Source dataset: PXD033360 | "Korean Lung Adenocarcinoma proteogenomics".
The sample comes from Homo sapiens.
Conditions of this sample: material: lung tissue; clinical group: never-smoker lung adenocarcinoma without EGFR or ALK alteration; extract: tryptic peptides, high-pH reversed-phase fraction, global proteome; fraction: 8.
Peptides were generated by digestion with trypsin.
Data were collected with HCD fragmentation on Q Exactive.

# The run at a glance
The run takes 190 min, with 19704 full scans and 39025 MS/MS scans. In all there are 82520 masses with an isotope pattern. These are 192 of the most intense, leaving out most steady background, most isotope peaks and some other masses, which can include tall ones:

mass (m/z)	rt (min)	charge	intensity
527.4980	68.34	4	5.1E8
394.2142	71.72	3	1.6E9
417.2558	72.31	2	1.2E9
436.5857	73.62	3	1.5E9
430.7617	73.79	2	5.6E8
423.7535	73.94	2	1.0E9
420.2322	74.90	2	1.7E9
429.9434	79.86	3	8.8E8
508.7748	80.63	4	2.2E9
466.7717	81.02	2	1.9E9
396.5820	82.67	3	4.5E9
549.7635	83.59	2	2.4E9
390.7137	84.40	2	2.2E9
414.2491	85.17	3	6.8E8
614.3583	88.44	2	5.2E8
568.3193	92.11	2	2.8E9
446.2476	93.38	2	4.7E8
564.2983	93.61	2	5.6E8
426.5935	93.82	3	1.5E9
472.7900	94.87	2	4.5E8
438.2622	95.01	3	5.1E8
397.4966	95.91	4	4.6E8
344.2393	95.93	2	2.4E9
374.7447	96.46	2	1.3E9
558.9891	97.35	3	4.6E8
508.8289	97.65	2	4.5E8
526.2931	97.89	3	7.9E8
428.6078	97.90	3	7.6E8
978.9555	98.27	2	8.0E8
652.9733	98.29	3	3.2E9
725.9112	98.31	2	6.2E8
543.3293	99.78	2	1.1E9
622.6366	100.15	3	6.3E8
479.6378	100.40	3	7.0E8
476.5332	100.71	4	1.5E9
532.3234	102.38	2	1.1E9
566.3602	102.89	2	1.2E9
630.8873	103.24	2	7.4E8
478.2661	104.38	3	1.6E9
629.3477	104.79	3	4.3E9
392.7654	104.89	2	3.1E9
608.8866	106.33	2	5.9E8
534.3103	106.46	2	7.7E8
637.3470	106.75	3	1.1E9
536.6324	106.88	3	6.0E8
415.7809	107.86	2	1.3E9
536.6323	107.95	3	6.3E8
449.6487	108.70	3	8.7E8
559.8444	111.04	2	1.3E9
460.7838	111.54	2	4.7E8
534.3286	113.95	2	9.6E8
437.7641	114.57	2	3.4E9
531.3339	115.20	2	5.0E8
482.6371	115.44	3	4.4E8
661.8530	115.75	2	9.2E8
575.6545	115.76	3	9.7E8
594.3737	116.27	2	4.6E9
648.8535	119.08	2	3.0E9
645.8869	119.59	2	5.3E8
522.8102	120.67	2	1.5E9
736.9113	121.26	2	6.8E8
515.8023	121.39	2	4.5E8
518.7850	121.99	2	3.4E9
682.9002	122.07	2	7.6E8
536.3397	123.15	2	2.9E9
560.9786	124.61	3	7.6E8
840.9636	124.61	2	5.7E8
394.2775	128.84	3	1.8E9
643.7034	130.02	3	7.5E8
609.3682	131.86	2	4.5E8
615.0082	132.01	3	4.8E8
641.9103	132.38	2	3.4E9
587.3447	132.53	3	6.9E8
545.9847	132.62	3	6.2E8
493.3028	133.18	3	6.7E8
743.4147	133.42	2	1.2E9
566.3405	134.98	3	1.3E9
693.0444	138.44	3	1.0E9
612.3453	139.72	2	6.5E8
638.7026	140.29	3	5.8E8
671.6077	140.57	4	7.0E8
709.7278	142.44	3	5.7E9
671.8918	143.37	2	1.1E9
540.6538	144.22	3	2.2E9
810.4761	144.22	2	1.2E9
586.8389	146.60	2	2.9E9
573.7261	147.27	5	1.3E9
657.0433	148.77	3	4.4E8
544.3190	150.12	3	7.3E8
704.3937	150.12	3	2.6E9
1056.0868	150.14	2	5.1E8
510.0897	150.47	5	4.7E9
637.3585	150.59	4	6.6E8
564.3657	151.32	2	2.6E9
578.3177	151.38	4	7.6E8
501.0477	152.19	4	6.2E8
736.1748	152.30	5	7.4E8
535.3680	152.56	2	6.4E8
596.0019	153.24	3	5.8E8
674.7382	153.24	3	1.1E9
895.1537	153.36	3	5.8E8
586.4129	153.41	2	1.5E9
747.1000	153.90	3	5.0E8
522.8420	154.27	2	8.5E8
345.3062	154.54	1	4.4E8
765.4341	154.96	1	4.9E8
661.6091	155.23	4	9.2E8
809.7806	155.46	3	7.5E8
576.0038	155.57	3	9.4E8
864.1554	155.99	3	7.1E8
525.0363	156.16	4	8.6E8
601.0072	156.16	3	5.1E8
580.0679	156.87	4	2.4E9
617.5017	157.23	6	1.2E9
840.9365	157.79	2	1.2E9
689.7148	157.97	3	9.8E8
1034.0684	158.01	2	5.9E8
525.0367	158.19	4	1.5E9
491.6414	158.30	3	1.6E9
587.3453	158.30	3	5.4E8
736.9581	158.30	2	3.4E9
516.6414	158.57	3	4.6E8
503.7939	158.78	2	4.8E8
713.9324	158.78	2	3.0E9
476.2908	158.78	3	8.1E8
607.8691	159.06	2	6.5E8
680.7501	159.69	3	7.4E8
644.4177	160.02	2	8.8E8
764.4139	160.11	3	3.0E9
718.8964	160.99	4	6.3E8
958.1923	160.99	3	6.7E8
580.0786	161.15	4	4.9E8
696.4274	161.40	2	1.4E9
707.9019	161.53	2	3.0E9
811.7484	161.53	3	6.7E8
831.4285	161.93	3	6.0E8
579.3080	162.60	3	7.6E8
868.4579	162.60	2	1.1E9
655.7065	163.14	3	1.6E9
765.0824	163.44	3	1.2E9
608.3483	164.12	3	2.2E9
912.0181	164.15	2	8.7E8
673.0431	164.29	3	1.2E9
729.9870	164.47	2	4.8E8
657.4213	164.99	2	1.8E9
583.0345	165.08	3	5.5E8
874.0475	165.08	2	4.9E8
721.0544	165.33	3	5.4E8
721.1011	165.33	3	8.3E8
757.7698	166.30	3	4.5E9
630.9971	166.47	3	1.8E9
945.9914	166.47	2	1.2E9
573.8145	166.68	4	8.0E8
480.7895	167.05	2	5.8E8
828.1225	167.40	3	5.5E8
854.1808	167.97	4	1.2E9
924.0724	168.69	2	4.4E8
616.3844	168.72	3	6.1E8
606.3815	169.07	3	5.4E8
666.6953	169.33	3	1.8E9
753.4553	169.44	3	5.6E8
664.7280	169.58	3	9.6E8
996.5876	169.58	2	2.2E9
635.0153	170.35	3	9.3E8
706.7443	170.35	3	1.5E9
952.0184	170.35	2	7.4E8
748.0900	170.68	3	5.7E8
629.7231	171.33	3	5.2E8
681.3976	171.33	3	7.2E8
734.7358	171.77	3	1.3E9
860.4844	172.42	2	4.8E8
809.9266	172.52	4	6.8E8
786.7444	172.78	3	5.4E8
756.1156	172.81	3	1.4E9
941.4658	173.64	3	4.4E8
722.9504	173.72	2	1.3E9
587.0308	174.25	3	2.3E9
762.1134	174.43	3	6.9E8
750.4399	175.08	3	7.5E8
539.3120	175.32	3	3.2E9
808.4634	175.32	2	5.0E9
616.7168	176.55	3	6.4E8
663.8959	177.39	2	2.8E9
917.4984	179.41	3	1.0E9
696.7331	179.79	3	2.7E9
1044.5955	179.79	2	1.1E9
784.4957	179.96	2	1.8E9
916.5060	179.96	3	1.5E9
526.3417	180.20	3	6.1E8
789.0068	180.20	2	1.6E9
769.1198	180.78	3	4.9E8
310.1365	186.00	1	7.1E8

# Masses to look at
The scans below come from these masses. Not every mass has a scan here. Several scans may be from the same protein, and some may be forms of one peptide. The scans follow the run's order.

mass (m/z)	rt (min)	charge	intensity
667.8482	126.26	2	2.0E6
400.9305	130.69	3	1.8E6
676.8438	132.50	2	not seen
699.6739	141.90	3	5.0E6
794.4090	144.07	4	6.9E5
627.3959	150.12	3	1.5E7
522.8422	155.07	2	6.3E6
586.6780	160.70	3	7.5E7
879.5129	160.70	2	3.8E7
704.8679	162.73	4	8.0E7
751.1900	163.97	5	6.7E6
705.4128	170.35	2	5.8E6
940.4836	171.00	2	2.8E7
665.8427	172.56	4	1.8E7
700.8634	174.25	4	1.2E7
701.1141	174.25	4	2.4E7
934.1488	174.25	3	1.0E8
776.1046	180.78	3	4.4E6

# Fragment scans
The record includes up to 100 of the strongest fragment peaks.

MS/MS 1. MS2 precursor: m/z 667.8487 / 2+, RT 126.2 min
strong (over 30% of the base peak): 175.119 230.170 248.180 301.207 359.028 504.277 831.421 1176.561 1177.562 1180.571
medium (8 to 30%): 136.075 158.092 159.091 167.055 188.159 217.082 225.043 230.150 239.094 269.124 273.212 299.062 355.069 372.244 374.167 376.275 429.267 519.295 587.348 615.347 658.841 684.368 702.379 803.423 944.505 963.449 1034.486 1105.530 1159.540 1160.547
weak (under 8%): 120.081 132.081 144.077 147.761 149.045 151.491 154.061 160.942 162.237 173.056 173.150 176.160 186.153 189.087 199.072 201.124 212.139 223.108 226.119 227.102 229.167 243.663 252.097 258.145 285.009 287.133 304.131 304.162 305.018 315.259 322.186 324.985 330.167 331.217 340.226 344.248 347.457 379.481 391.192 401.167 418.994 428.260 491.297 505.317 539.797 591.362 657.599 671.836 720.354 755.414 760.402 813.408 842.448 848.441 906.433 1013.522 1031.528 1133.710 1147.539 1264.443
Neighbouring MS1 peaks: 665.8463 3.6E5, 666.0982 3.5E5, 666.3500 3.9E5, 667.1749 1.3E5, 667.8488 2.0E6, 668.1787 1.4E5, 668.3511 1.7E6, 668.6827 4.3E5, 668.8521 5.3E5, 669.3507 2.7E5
Candidate peptides: {"[+229.1629]-AAGWSELSER": "very strong"}
From: Pterin-4-alpha-carbinolamine dehydratase 2 (PCBD2, Q9H0N5)
Peak labels: y1-NH3 (158.092) | W immonium (159.091) | y1 (175.119) | intact tag (230.170) | a1 (273.212) | y2-NH3 (287.133) | b1 (301.207) | y2 (304.162) | int SEL (330.167) | a2 (344.248) | b2 (372.244) | y3-NH3 (374.167) | y3 (391.192) | b3 (429.267) | y4 (504.277) | a4 (587.348) | b4 (615.347) | p-H2O++ (658.841) | b5-H2O (684.368) | b5 (702.379) | y6 (720.354) | a6 (803.423) | b6-H2O (813.408) | b6 (831.421) | y7 (906.433) | b7 (944.505) | y8 (963.449) | b8-H2O (1013.522) | b8 (1031.528) | y9 (1034.486)

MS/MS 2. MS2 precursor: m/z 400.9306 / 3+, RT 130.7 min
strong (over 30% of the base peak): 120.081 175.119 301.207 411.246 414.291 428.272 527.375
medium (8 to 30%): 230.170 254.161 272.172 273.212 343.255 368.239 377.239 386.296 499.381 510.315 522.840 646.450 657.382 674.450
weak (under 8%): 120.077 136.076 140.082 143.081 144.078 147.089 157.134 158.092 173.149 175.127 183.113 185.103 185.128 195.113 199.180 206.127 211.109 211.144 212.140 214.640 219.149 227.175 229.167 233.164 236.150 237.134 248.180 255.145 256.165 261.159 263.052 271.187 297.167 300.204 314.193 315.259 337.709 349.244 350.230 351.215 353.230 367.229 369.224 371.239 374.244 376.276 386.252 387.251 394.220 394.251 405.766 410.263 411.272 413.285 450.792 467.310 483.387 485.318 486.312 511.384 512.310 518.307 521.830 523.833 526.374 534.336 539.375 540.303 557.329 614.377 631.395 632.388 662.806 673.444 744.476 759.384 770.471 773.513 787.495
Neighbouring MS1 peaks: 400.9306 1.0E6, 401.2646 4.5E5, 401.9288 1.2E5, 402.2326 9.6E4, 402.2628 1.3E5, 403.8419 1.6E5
Candidate peptides: {"[+229.1629]-ALLFVPRR": "moderate", "[+229.1629]-AILFVPRR": "very weak"}
From: Heat shock protein HSP 90-alpha (HSP90AA1, P07900) (or a close relative)
Peak labels for the leading candidate: F immonium (120.081) | y1-NH3 (158.092) | y1 (175.119) | int LL-CO (199.180) | y3-NH3++ (206.127) | y3++ (214.640) | int LL (227.175) | intact tag (230.170) | int LF-CO (233.164) | int PR (254.161) | int LF (261.159) | a1 (273.212) | b1 (301.207) | y2-NH3 (314.193) | y5++ (337.709) | int VPR (353.230) | int LLF (374.244) | a2 (386.296) | y6++ (394.251) | y3-H2O (410.263) | y3-NH3 (411.246) | b2 (414.291) | y3 (428.272) | y7++ (450.792) | a3 (499.381) | y4-NH3 (510.315) | b3 (527.375) | a4 (646.450) | y5-NH3 (657.382) | b4 (674.450) | y6-NH3 (770.471) | b5 (773.513) | y6 (787.495)

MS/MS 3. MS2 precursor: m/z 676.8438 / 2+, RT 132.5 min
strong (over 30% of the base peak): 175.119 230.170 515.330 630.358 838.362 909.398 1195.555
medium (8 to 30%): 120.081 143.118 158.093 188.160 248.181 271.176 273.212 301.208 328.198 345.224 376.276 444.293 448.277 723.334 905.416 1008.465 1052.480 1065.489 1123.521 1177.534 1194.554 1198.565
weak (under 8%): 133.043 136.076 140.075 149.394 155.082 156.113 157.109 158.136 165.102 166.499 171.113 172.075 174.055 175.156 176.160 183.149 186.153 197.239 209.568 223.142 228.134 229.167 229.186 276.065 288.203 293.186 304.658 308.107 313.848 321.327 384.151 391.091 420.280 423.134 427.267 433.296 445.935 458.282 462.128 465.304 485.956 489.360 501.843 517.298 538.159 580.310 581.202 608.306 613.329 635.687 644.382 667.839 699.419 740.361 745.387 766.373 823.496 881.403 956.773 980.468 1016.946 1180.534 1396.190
Candidate peptides: {"[+229.1629]-AFC[+57.0215]DDAVGLR": "very strong"}
From: Rap1 GTPase-activating protein 2 (RAP1GAP2, Q684P5)
Peak labels: F immonium (120.081) | C(cam) immonium (133.043) | int AV-CO (143.118) | y1-H2O (157.109) | y1-NH3 (158.093) | int AV (171.113) | y1 (175.119) | int AVG (228.134) | intact tag (230.170) | y2-NH3 (271.176) | a1 (273.212) | int C[+57.0215]D (276.065) | y2 (288.203) | b1 (301.208) | int FC[+57.0215] (308.107) | y3-NH3 (328.198) | y3 (345.224) | int C[+57.0215]DD (391.091) | a2 (420.280) | int FC[+57.0215]D (423.134) | y4-NH3 (427.267) | y4 (444.293) | b2 (448.277) | int C[+57.0215]DDA (462.128) | y5 (515.330) | int FC[+57.0215]DD (538.159) | a3 (580.310) | b3 (608.306) | y6-NH3 (613.329) | y6 (630.358) | p-H2O++ (667.839) | b4 (723.334) | y7 (745.387) | b5 (838.362) | a6 (881.403) | y8 (905.416) | b6 (909.398) | a7 (980.468) | b7 (1008.465) | y9 (1052.480) | b8 (1065.489)

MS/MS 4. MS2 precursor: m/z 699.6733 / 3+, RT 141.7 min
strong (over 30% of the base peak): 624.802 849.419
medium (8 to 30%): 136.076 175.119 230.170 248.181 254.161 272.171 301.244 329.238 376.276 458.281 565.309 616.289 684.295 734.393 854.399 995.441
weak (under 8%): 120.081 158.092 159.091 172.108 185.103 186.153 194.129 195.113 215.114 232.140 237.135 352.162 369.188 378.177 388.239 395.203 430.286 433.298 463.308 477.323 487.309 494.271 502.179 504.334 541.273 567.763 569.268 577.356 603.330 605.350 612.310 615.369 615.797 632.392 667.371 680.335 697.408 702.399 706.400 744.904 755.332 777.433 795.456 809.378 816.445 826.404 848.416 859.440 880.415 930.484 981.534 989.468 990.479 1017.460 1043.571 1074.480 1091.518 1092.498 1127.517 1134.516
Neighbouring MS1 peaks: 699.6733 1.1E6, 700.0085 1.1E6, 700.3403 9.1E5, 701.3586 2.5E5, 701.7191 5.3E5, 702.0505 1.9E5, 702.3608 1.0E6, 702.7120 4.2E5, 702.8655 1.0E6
Candidate peptides: {"[+229.1629]-VEFEDPRDAEDAVYGR": "very strong"}
From: Serine/arginine-rich splicing factor 1 (SRSF1, Q07955)
Peak labels: F immonium (120.081) | Y immonium (136.076) | y1-NH3 (158.092) | y1 (175.119) | y2-NH3 (215.114) | intact tag (230.170) | y2 (232.140) | int PR (254.161) | a1 (301.244) | b1 (329.238) | int DPR (369.188) | y3-NH3 (378.177) | y3 (395.203) | a2 (430.286) | b2 (458.281) | y4 (494.271) | y5 (565.309) | y10-NH3++ (567.763) | int PRDAE (569.268) | a3 (577.356) | b3 (605.350) | y11-H2O++ (615.797) | y11-NH3++ (616.289) | y11++ (624.802) | y6 (680.335) | int PRDAED (684.295) | a4 (706.400) | b4 (734.393) | y7 (809.378) | b5 (849.419) | y8 (880.415) | y9 (995.441) | y10-NH3 (1134.516)

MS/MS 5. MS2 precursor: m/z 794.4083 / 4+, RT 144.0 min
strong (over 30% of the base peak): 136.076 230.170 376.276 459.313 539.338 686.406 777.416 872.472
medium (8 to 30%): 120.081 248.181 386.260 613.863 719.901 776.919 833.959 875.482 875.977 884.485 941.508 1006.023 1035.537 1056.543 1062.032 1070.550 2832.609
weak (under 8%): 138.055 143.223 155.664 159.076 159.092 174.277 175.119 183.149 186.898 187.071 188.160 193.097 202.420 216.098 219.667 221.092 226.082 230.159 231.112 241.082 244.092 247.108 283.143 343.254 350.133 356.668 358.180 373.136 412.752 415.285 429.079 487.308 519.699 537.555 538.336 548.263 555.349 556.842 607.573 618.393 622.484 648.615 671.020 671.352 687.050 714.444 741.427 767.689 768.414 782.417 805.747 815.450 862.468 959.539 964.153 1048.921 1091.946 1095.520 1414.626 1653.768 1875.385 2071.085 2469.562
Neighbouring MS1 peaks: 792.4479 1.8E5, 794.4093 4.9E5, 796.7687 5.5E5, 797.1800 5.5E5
Candidate peptides: {"TK[+229.1629]PIWTRNPDDITNEEYGEFYK[+229.1629]": "very strong"}
From: Heat shock protein HSP 90-alpha (HSP90AA1, P07900)
Peak labels: F immonium (120.081) | Y immonium (136.076) | int GE-CO (159.076) | W immonium (159.092) | int GE (187.071) | int YG-CO (193.097) | int TN (216.098) | int YG (221.092) | int NE-H2O (226.082) | b2++ (230.159) | intact tag (230.170) | int NE (244.092) | int EYG (350.133) | int NEE (373.136) | y1 (376.276) | b2 (459.313) | y2 (539.338) | b7++ (556.842) | b8++ (613.863) | b15+++ (671.020) | b15+++ iso1 (671.352) | y3 (686.406) | b10++ (719.901) | b11-H2O++ (768.414) | b11++ (777.416) | y4 (815.450) | b12++ (833.959) | y5 (872.472) | b13-H2O++ (875.482) | b13-NH3++ (875.977) | b13++ (884.485) | b14++ (941.508) | b15++ (1006.023) | y6 (1035.537) | b16-NH3++ (1062.032) | b16++ (1070.550)

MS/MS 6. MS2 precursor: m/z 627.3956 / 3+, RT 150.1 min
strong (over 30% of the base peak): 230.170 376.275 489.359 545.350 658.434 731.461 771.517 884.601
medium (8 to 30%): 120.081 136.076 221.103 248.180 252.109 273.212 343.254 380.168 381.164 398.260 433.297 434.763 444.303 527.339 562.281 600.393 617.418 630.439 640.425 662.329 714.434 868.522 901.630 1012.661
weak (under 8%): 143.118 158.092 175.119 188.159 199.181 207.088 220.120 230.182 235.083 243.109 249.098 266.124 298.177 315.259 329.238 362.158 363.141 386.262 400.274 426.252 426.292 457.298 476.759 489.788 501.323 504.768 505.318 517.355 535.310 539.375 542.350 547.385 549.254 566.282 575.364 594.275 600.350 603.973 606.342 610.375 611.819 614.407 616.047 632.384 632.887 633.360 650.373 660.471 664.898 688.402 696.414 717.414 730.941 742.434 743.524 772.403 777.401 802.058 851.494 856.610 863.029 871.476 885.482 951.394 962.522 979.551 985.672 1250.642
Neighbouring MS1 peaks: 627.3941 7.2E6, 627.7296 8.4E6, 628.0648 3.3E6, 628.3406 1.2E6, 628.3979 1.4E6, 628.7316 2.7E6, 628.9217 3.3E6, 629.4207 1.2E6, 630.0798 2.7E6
Candidate peptides: {"[+229.1629]-LTTLLLQHNQIK[+229.1629]": "very strong"}
From: Leucine-rich repeat-containing protein 17 (LRRC17, Q8N6Y2)
Peak labels: intact tag (230.170) | int NQ (243.109) | int HN (252.109) | int QH (266.124) | a1 (315.259) | b1 (343.254) | y1 (376.275) | int QHN (380.168) | y5-NH3++ (426.252) | b2-H2O (426.292) | y5++ (434.763) | b2 (444.303) | y2 (489.359) | a3 (517.355) | b3-H2O (527.339) | b3 (545.350) | b8++ (575.364) | y3-NH3 (600.393) | y3 (617.418) | a4 (630.439) | b9++ (632.384) | b9++ iso1 (632.887) | b4-H2O (640.425) | b4 (658.434) | b10++ (696.414) | y4-NH3 (714.434) | y4 (731.461) | a5 (743.524) | b5 (771.517) | y5-NH3 (851.494) | a6 (856.610) | y5 (868.522) | b6 (884.601) | y6-NH3 (979.551) | b7 (1012.661)

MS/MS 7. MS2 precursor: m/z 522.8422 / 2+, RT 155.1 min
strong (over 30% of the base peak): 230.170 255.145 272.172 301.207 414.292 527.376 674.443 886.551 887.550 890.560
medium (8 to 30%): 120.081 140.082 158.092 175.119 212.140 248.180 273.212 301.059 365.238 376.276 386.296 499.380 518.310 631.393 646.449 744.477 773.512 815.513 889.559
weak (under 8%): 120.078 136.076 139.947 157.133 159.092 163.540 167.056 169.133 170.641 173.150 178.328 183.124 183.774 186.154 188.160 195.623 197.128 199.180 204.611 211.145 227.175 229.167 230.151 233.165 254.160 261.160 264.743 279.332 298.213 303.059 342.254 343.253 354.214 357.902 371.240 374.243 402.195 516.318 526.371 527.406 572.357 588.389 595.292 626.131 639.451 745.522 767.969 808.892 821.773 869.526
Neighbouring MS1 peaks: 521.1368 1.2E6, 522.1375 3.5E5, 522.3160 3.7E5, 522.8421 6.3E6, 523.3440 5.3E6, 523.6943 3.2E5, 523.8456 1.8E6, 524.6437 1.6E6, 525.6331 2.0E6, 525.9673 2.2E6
Candidate peptides: {"[+229.1629]-ALLFVPR": "moderate", "[+229.1629]-AILFVPR": "very weak"}
From: Heat shock protein HSP 90-alpha (HSP90AA1, P07900) (or a close relative)
Peak labels for the leading candidate: F immonium (120.081) | y1-NH3 (158.092) | int VP-CO (169.133) | y1 (175.119) | int VP (197.128) | int LL-CO (199.180) | int LL (227.175) | intact tag (230.170) | int LF-CO (233.165) | y2-H2O (254.160) | y2-NH3 (255.145) | int LF (261.160) | y2 (272.172) | a1 (273.212) | b1 (301.207) | y3-NH3 (354.214) | y3 (371.240) | int LLF (374.243) | a2 (386.296) | b2 (414.292) | a3 (499.380) | y4 (518.310) | b3 (527.376) | y5 (631.393) | a4 (646.449) | b4 (674.443) | y6 (744.477) | a5 (745.522) | b5 (773.512)

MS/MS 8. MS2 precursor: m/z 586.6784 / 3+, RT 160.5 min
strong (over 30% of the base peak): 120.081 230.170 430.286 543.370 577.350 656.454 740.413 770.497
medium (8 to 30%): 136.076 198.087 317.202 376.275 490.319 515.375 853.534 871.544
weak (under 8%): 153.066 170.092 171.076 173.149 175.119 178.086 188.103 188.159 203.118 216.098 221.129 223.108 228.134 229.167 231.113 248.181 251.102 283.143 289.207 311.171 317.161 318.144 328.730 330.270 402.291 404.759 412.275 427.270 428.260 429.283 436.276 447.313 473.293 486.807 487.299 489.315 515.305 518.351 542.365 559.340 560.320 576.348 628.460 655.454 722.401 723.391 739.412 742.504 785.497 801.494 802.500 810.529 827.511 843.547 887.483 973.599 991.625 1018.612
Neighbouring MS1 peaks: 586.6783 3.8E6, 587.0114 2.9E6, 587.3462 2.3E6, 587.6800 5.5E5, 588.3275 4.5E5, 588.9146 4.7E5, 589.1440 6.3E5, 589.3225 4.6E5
Candidate peptides: {"[+229.1629]-SLIINTFYSNK[+229.1629]": "very strong"}
From: Heat shock protein HSP 90-alpha (HSP90AA1, P07900) (or a close relative)
Peak labels: F immonium (120.081) | Y immonium (136.076) | int NT-CO (188.103) | int NT-H2O (198.087) | int NT (216.098) | int YS-CO (223.108) | int IN (228.134) | intact tag (230.170) | int YS (251.102) | a1 (289.207) | b1 (317.202) | y1 (376.275) | a2 (402.291) | b2-H2O (412.275) | b2 (430.286) | y2-NH3 (473.293) | y2 (490.319) | a3 (515.375) | b3 (543.370) | y3-H2O (559.340) | y3-NH3 (560.320) | y3 (577.350) | a4 (628.460) | b4 (656.454) | y4-H2O (722.401) | y4-NH3 (723.391) | y4 (740.413) | a5 (742.504) | b5 (770.497) | a6 (843.547) | b6-H2O (853.534) | b6 (871.544) | y5 (887.483) | b7 (1018.612)

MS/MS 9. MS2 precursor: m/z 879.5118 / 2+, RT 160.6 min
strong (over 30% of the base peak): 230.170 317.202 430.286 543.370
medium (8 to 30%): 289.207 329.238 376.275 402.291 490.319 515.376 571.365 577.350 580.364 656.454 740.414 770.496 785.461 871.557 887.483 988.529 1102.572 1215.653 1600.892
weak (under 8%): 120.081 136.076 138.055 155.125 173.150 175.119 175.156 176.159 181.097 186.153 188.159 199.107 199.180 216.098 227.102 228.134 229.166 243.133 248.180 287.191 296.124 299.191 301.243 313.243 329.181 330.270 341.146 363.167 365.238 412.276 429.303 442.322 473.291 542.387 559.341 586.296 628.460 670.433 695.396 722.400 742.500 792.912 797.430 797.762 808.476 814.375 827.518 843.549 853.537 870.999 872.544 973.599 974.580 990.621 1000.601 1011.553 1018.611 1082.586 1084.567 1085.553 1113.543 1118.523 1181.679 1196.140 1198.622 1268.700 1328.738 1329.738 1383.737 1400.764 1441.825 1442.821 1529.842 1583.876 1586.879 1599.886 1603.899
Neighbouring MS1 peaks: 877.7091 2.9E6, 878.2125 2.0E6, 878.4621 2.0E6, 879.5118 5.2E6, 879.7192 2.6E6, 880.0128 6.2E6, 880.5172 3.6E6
Same neutral mass as scan 8, at another charge and at about the same time. Shared peaks include that scan's b4, b5, b7, y1, y2, y3, y4 and y5.
Candidate peptides: {"[+229.1629]-SLIINTFYSNK[+229.1629]": "very strong"}
From: Heat shock protein HSP 90-alpha (HSP90AA1, P07900) (or a close relative)
Peak labels: F immonium (120.081) | Y immonium (136.076) | int NT (216.098) | int IN (228.134) | intact tag (230.170) | a1 (289.207) | b1 (317.202) | int INT (329.181) | int NTF (363.167) | y1 (376.275) | a2 (402.291) | b2-H2O (412.276) | b2 (430.286) | y2-NH3 (473.291) | y2 (490.319) | a3 (515.376) | b3 (543.370) | y3-H2O (559.341) | y3 (577.350) | a4 (628.460) | b4 (656.454) | y4-H2O (722.400) | y4 (740.414) | a5 (742.500) | b5 (770.496) | b6-H2O (853.537) | p-NH3++ (870.999) | y5 (887.483) | y6 (988.529) | a7 (990.621) | b7-H2O (1000.601) | b7 (1018.611) | y7-H2O (1084.567) | y7-NH3 (1085.553) | y7 (1102.572) | b8 (1181.679) | y8-NH3 (1198.622) | y8 (1215.653) | b9 (1268.700) | y9 (1328.738) | y9 iso1 (1329.738) | y10 (1441.825)

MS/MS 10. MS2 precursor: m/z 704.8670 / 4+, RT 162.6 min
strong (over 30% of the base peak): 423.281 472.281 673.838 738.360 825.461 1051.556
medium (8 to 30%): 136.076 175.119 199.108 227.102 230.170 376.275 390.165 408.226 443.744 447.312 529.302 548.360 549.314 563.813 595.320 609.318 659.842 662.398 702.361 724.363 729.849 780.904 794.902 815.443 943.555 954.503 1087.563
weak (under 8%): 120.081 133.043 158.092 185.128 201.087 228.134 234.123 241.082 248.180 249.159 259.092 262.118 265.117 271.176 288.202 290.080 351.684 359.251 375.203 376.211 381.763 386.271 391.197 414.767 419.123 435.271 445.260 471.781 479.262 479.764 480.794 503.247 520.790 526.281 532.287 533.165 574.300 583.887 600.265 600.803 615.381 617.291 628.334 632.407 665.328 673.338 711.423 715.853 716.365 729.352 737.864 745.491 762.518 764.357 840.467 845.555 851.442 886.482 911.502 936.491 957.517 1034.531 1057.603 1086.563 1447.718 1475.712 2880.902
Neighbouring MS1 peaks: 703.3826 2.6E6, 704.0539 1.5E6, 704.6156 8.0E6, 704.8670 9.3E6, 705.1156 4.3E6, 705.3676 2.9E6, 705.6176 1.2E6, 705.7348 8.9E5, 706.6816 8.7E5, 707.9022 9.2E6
Candidate peptides: {"[+229.1629]-RVFIM[+15.9949]DNC[+57.0215]EELIPEYLNFIR": "strong"}
From: Heat shock protein HSP 90-alpha (HSP90AA1, P07900)
Peak labels: F immonium (120.081) | C(cam) immonium (133.043) | Y immonium (136.076) | y1-NH3 (158.092) | y1 (175.119) | intact tag (230.170) | y2-NH3 (271.176) | y2 (288.202) | int LNF (375.203) | b1 (386.271) | int PEY (390.165) | int YLN (391.197) | int C[+57.0215]EE (419.123) | y3 (435.271) | int IPEY (503.247) | y8++ (526.281) | y4-NH3 (532.287) | int NC[+57.0215]EE (533.165) | y4 (549.314) | b3-NH3 (615.381) | int PEYLN (617.291) | b3 (632.407) | y5 (662.398) | b4 (745.491) | int PEYLNF (764.357) | y6 (825.461) | y7-H2O (936.491) | b6-CH4SO (943.555) | y7 (954.503) | y8-NH3 (1034.531) | y8 (1051.556) | b7-CH4SO (1057.603) | b10-CH4SO (1475.712)

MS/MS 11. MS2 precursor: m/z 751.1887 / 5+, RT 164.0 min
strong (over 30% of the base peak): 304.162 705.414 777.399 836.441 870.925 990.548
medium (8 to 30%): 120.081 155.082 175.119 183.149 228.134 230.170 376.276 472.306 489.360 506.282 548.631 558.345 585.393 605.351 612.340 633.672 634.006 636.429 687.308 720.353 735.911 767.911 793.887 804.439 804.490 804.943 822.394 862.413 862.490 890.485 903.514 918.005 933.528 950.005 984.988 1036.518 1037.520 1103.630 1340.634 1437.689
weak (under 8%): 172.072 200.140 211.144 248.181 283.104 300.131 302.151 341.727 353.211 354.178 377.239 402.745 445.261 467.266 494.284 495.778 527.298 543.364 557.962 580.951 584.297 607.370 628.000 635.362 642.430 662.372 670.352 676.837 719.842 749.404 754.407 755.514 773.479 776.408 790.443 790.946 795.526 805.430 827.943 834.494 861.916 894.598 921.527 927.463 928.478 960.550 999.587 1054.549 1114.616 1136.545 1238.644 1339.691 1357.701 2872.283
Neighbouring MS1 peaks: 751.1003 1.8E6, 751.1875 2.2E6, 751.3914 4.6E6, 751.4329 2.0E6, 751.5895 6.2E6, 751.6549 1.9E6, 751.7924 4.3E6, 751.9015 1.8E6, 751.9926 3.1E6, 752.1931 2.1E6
Candidate peptides: {"[+229.1629]-FEVGDIM[+15.9949]LIRDHINLPGFSGQNPLRGPNDER": "very strong"}
From: Purine nucleoside phosphorylase (PNP, P00491)
Peak labels: F immonium (120.081) | int PG (155.082) | y1 (175.119) | int LP-CO (183.149) | int IN-CO (200.140) | int LP (211.144) | int IN (228.134) | intact tag (230.170) | int GQN (300.131) | int PGF (302.151) | y2 (304.162) | b1 (377.239) | b2 (506.282) | b12+++ (557.962) | y16+++ (580.951) | y10++ (584.297) | b3 (605.351) | b14+++ (633.672) | b14+++ iso1 (634.006) | int PLRGPN (635.362) | b4 (662.372) | y12++ (676.837) | y6 (687.308) | y13++ (720.353) | a5 (749.404) | b11++ (767.911) | b5 (777.399) | y14++ (793.887) | y15++ (822.394) | b12++ (836.441) | y16-H2O++ (861.916) | y16-NH3++ (862.413) | a6 (862.490) | y16++ (870.925) | b6 (890.485) | y17++ (927.463) | b14++ (950.005) | y9-NH3 (1036.518) | b7 (1037.520)

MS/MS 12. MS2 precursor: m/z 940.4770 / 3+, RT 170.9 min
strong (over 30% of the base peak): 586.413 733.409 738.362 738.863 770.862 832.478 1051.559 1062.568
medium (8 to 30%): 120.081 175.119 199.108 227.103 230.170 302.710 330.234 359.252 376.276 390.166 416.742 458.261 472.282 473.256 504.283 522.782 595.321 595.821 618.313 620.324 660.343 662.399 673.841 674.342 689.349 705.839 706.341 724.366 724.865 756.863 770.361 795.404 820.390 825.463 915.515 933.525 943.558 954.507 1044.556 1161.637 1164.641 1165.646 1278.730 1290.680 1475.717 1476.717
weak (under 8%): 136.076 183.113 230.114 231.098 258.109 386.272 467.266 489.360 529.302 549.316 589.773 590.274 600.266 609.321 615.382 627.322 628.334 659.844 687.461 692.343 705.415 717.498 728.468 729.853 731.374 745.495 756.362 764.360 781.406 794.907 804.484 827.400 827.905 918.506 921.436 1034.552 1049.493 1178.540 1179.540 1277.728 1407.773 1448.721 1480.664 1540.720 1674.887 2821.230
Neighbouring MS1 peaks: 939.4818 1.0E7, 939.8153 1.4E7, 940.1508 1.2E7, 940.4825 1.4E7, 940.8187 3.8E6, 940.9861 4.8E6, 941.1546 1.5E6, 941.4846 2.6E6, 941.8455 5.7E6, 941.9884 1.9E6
Candidate peptides: {"[+229.1629]-RVFIM[+15.9949]DN[+0.9840]C[+57.0215]EELIPEYLNFIR picked at isotope +2": "strong"}
From: Heat shock protein HSP 90-alpha (HSP90AA1, P07900)
Peak labels: F immonium (120.081) | Y immonium (136.076) | y1 (175.119) | intact tag (230.170) | b1 (386.272) | int PEY (390.166) | b6++ (504.283) | y4 (549.316) | b3-NH3 (615.382) | y5 (662.399) | a4 (717.498) | b4-NH3 (728.468) | b4 (745.495) | int PEYLNF (764.360) | b10++ (770.862) | y6 (825.463) | b11++ (827.400) | b11++ iso1 (827.905) | b6-CH4SO (943.558) | y7 (954.507) | y8 (1051.559) | y9 (1164.641) | y9 iso1 (1165.646) | y10 (1277.728) | y10 iso1 (1278.730)

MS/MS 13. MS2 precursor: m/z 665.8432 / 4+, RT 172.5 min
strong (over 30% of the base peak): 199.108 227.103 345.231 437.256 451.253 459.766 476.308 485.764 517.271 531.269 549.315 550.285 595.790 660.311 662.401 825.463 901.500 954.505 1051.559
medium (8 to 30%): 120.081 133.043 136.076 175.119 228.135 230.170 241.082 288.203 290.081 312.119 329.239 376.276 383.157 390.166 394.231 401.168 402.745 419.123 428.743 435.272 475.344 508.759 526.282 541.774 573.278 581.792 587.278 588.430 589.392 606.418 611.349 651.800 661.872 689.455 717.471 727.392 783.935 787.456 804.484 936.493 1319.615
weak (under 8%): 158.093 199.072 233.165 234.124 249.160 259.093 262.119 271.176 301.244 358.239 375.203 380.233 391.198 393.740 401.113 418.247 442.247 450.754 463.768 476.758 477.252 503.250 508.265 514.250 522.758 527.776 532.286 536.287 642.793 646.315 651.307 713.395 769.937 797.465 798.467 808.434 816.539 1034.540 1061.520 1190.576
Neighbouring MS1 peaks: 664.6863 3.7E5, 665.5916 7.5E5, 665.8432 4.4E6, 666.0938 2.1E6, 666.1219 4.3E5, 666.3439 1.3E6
Compared with scan 10, the neutral mass is about 156.10 Da lighter. Shared peaks include that scan's y2, y3, y4, y5, y6, y7, y8 and y8++. Shifted by that mass: scan 10's b3 to 476.308 (b2 here), b4 to 589.392 (b3 here).
Candidate peptides: {"[+229.1629]-VFIM[+15.9949]DNC[+57.0215]EELIPEYLNFIR": "strong"}
From: Heat shock protein HSP 90-alpha (HSP90AA1, P07900)
Peak labels: F immonium (120.081) | C(cam) immonium (133.043) | Y immonium (136.076) | y1-NH3 (158.093) | y1 (175.119) | intact tag (230.170) | y2-NH3 (271.176) | y2 (288.203) | a1 (301.244) | b1 (329.239) | int LNF (375.203) | int PEY (390.166) | int YLN (391.198) | int C[+57.0215]EE-H2O (401.113) | y3-NH3 (418.247) | int C[+57.0215]EE (419.123) | y3 (435.272) | b2 (476.308) | int IPEY (503.250) | y8++ (526.282) | y4-NH3 (532.286) | y4 (549.315) | b3 (589.392) | y5 (662.401) | b5-CH4SO (787.456) | y6-NH3 (808.434) | y6 (825.463) | b6-CH4SO (901.500) | y7-H2O (936.493) | y7 (954.505) | y8-NH3 (1034.540) | y8 (1051.559) | b8-CH4SO (1190.576) | b9-CH4SO (1319.615)

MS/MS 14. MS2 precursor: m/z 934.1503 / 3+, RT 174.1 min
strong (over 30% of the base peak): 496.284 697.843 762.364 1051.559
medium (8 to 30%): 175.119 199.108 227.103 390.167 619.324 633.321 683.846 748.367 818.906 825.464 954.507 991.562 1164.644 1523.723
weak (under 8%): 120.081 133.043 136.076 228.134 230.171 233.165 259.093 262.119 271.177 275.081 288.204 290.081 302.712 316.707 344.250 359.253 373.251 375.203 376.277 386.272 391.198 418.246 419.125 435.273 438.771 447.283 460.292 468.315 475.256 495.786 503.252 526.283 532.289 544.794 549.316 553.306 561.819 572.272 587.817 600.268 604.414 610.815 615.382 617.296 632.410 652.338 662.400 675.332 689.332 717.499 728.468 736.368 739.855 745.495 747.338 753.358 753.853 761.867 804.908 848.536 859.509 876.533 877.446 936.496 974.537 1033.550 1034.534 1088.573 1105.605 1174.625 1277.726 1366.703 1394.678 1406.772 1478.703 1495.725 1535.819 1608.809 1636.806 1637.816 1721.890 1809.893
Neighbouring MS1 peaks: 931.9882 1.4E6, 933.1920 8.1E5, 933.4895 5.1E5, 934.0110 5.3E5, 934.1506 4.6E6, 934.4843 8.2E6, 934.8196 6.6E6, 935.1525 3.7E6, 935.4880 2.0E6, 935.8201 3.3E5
Compared with scan 10, the neutral mass is about 16.01 Da lighter. Recurring here: scan 10's y2, y3, y4, y5, y6, y7, y8 and y8++.
Candidate peptides: {"[+229.1629]-RVFIMDNC[+57.0215]EELIPEYLNFIR": "very strong"}
From: Heat shock protein HSP 90-alpha (HSP90AA1, P07900)
Peak labels: F immonium (120.081) | C(cam) immonium (133.043) | Y immonium (136.076) | y1 (175.119) | int PE-CO (199.108) | int PE (227.103) | int LN (228.134) | intact tag (230.171) | int EE (259.093) | int NF (262.119) | y2-NH3 (271.177) | int NC[+57.0215] (275.081) | y2 (288.204) | int C[+57.0215]E (290.081) | b3++ (316.707) | b4++ (373.251) | int LNF (375.203) | b1 (386.272) | int PEY (390.167) | int YLN (391.198) | y3-NH3 (418.246) | int C[+57.0215]EE (419.125) | y3 (435.273) | b5++ (438.771) | b2-NH3 (468.315) | b6++ (496.284) | int IPEY (503.252) | y8++ (526.283) | y4-NH3 (532.289) | b7-NH3++ (544.794) | y4 (549.316) | b7++ (553.306) | a3 (604.414) | b3-NH3 (615.382) | int PEYLN (617.296) | b3 (632.410) | b8++ (633.321) | y5 (662.400) | b9-NH3++ (689.332) | b9++ (697.843) | a4 (717.499) | b4-NH3 (728.468) | b4 (745.495) | b10-H2O++ (753.358) | b10-NH3++ (753.853) | b10++ (762.364) | b11++ (818.906) | y6 (825.464) | a5 (848.536) | b5-NH3 (859.509) | b5 (876.533) | y7-H2O (936.496) | y7 (954.507) | b6-NH3 (974.537) | b6 (991.562) | y8-H2O (1033.550) | y8-NH3 (1034.534) | y8 (1051.559) | b7-NH3 (1088.573) | b7 (1105.605) | y9 (1164.644) | y10 (1277.726) | b9 (1394.678) | y11 (1406.772) | a10 (1495.725) | b10 (1523.723) | y12 (1535.819) | a11 (1608.809) | b11 (1636.806) | b11 iso1 (1637.816) | y14 (1809.893)

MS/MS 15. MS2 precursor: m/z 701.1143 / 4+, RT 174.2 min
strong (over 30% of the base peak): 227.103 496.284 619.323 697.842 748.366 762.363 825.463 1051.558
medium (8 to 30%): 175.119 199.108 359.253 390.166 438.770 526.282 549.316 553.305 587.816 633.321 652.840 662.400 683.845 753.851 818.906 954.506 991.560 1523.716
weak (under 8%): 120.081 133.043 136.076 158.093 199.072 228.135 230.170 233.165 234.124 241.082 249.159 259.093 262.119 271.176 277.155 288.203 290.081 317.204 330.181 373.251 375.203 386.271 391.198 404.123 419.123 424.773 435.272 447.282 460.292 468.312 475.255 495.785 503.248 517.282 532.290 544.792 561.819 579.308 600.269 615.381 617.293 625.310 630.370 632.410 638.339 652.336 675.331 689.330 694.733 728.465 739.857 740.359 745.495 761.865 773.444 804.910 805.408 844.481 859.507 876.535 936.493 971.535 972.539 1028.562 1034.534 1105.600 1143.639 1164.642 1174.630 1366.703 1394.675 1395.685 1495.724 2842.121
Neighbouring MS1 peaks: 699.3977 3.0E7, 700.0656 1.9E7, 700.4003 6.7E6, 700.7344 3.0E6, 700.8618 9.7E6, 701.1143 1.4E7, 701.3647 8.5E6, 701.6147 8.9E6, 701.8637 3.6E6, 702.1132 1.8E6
Candidate peptides: {"[+229.1629]-RVFIMDNC[+57.0215]EELIPEYLNFIR picked at isotope +1": "very strong"}
From: Heat shock protein HSP 90-alpha (HSP90AA1, P07900)
Peak labels: F immonium (120.081) | C(cam) immonium (133.043) | Y immonium (136.076) | y1-NH3 (158.093) | y1 (175.119) | int PE-CO (199.108) | int PE (227.103) | int LN (228.135) | intact tag (230.170) | int NF-CO (234.124) | int EE-H2O (241.082) | int YL-CO (249.159) | int EE (259.093) | int NF (262.119) | y2-NH3 (271.176) | int YL (277.155) | y2 (288.203) | int C[+57.0215]E (290.081) | b4++ (373.251) | int LNF (375.203) | b1 (386.271) | int PEY (390.166) | int YLN (391.198) | int NC[+57.0215]E (404.123) | int C[+57.0215]EE (419.123) | y3 (435.272) | b5++ (438.770) | b2-NH3 (468.312) | b6++ (496.284) | int IPEY (503.248) | y8-H2O++ (517.282) | y8++ (526.282) | y4-NH3 (532.290) | b7-NH3++ (544.792) | y4 (549.316) | b7++ (553.305) | b3-NH3 (615.381) | int PEYLN (617.293) | b3 (632.410) | b8++ (633.321) | y5 (662.400) | b9-NH3++ (689.330) | b9++ (697.842) | b4-NH3 (728.465) | b4 (745.495) | b10-NH3++ (753.851) | b10++ (762.363) | b11++ (818.906) | y6 (825.463) | b5-NH3 (859.507) | b5 (876.535) | y7-H2O (936.493) | y7 (954.506) | b6 (991.560) | y8-NH3 (1034.534) | y8 (1051.558) | b7 (1105.600) | y9 (1164.642) | b9 (1394.675) | b9 iso1 (1395.685) | a10 (1495.724) | b10 (1523.716)

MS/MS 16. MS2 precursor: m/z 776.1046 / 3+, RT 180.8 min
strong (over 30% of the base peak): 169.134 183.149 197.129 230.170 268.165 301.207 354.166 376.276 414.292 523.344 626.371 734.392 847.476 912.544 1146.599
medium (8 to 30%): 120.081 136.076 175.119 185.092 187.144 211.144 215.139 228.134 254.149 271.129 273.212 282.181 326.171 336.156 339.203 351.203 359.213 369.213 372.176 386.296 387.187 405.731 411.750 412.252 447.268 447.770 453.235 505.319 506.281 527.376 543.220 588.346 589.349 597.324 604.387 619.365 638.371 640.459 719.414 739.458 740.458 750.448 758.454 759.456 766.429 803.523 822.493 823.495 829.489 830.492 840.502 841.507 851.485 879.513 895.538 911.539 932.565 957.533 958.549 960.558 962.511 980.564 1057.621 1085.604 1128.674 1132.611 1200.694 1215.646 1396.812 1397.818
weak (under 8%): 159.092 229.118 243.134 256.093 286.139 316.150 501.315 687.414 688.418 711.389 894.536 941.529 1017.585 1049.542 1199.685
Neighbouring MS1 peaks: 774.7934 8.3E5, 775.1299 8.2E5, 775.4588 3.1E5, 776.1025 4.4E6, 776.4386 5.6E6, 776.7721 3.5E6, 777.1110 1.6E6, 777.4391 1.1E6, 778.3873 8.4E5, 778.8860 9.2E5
Candidate peptides: {"[+229.1629]-EFLDLLGDTITLQDFK[+229.1629]": "very strong"}
From: Rap1 GTPase-activating protein 2 (RAP1GAP2, Q684P5)
Peak labels: F immonium (120.081) | intact tag (230.170) | int LGD (286.139) | b1 (359.213) | y1 (376.276) | int LGDT (387.187) | b2 (506.281) | y2 (523.344) | b3 (619.365) | y3 (638.371) | b4 (734.392) | y4 (766.429) | b5 (847.476) | y5 (879.513) | a6 (932.565) | b6 (960.558) | y6 (980.564) | b7 (1017.585) | b8 (1132.611) | b9-H2O (1215.646)

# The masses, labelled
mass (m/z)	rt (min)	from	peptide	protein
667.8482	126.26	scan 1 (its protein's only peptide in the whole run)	[+229.1629]-AAGWSELSER	PCBD2 (rests on one peptide)
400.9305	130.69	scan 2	[+229.1629]-ALLFVPRR (I or L uncertain)	HSP90AA1 (or a close relative)
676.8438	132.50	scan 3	[+229.1629]-AFC[+57.0215]DDAVGLR	RAP1GAP2
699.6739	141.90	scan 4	[+229.1629]-VEFEDPRDAEDAVYGR	SRSF1
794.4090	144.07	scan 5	TK[+229.1629]PIWTRNPDDITNEEYGEFYK[+229.1629]	HSP90AA1
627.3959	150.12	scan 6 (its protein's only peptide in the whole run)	[+229.1629]-LTTLLLQHNQIK[+229.1629]	LRRC17 (rests on one peptide)
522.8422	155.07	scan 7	[+229.1629]-ALLFVPR (I or L uncertain)	HSP90AA1 (or a close relative)
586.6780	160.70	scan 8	[+229.1629]-SLIINTFYSNK[+229.1629]	HSP90AA1 (or a close relative)
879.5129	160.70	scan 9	[+229.1629]-SLIINTFYSNK[+229.1629]	HSP90AA1 (or a close relative)
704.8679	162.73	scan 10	[+229.1629]-RVFIM[+15.9949]DNC[+57.0215]EELIPEYLNFIR	HSP90AA1
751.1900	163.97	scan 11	[+229.1629]-FEVGDIM[+15.9949]LIRDHINLPGFSGQNPLRGPNDER	PNP
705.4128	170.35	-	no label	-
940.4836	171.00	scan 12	[+229.1629]-RVFIM[+15.9949]DN[+0.9840]C[+57.0215]EELIPEYLNFIR picked at isotope +2	HSP90AA1
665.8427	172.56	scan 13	[+229.1629]-VFIM[+15.9949]DNC[+57.0215]EELIPEYLNFIR	HSP90AA1
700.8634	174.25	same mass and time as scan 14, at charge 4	[+229.1629]-RVFIMDNC[+57.0215]EELIPEYLNFIR	HSP90AA1
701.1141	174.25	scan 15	[+229.1629]-RVFIMDNC[+57.0215]EELIPEYLNFIR picked at isotope +1	HSP90AA1
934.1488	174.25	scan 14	[+229.1629]-RVFIMDNC[+57.0215]EELIPEYLNFIR	HSP90AA1
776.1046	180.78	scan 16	[+229.1629]-EFLDLLGDTITLQDFK[+229.1629]	RAP1GAP2

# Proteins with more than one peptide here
- Scans 2, 5, 7, 8, 9, 10, 12, 13, 14 and 15: 6 peptides of Heat shock protein HSP 90-alpha (HSP90AA1, P07900). These scans cover residues 31-41, 293-314, 339-346 and 367-386 of its 732 residues. 3 of the peptides could also come from a close relative.
- Scans 3 and 16: 2 peptides of Rap1 GTPase-activating protein 2 (RAP1GAP2, Q684P5). These scans cover residues 226-235 and 289-304 of its 730 residues.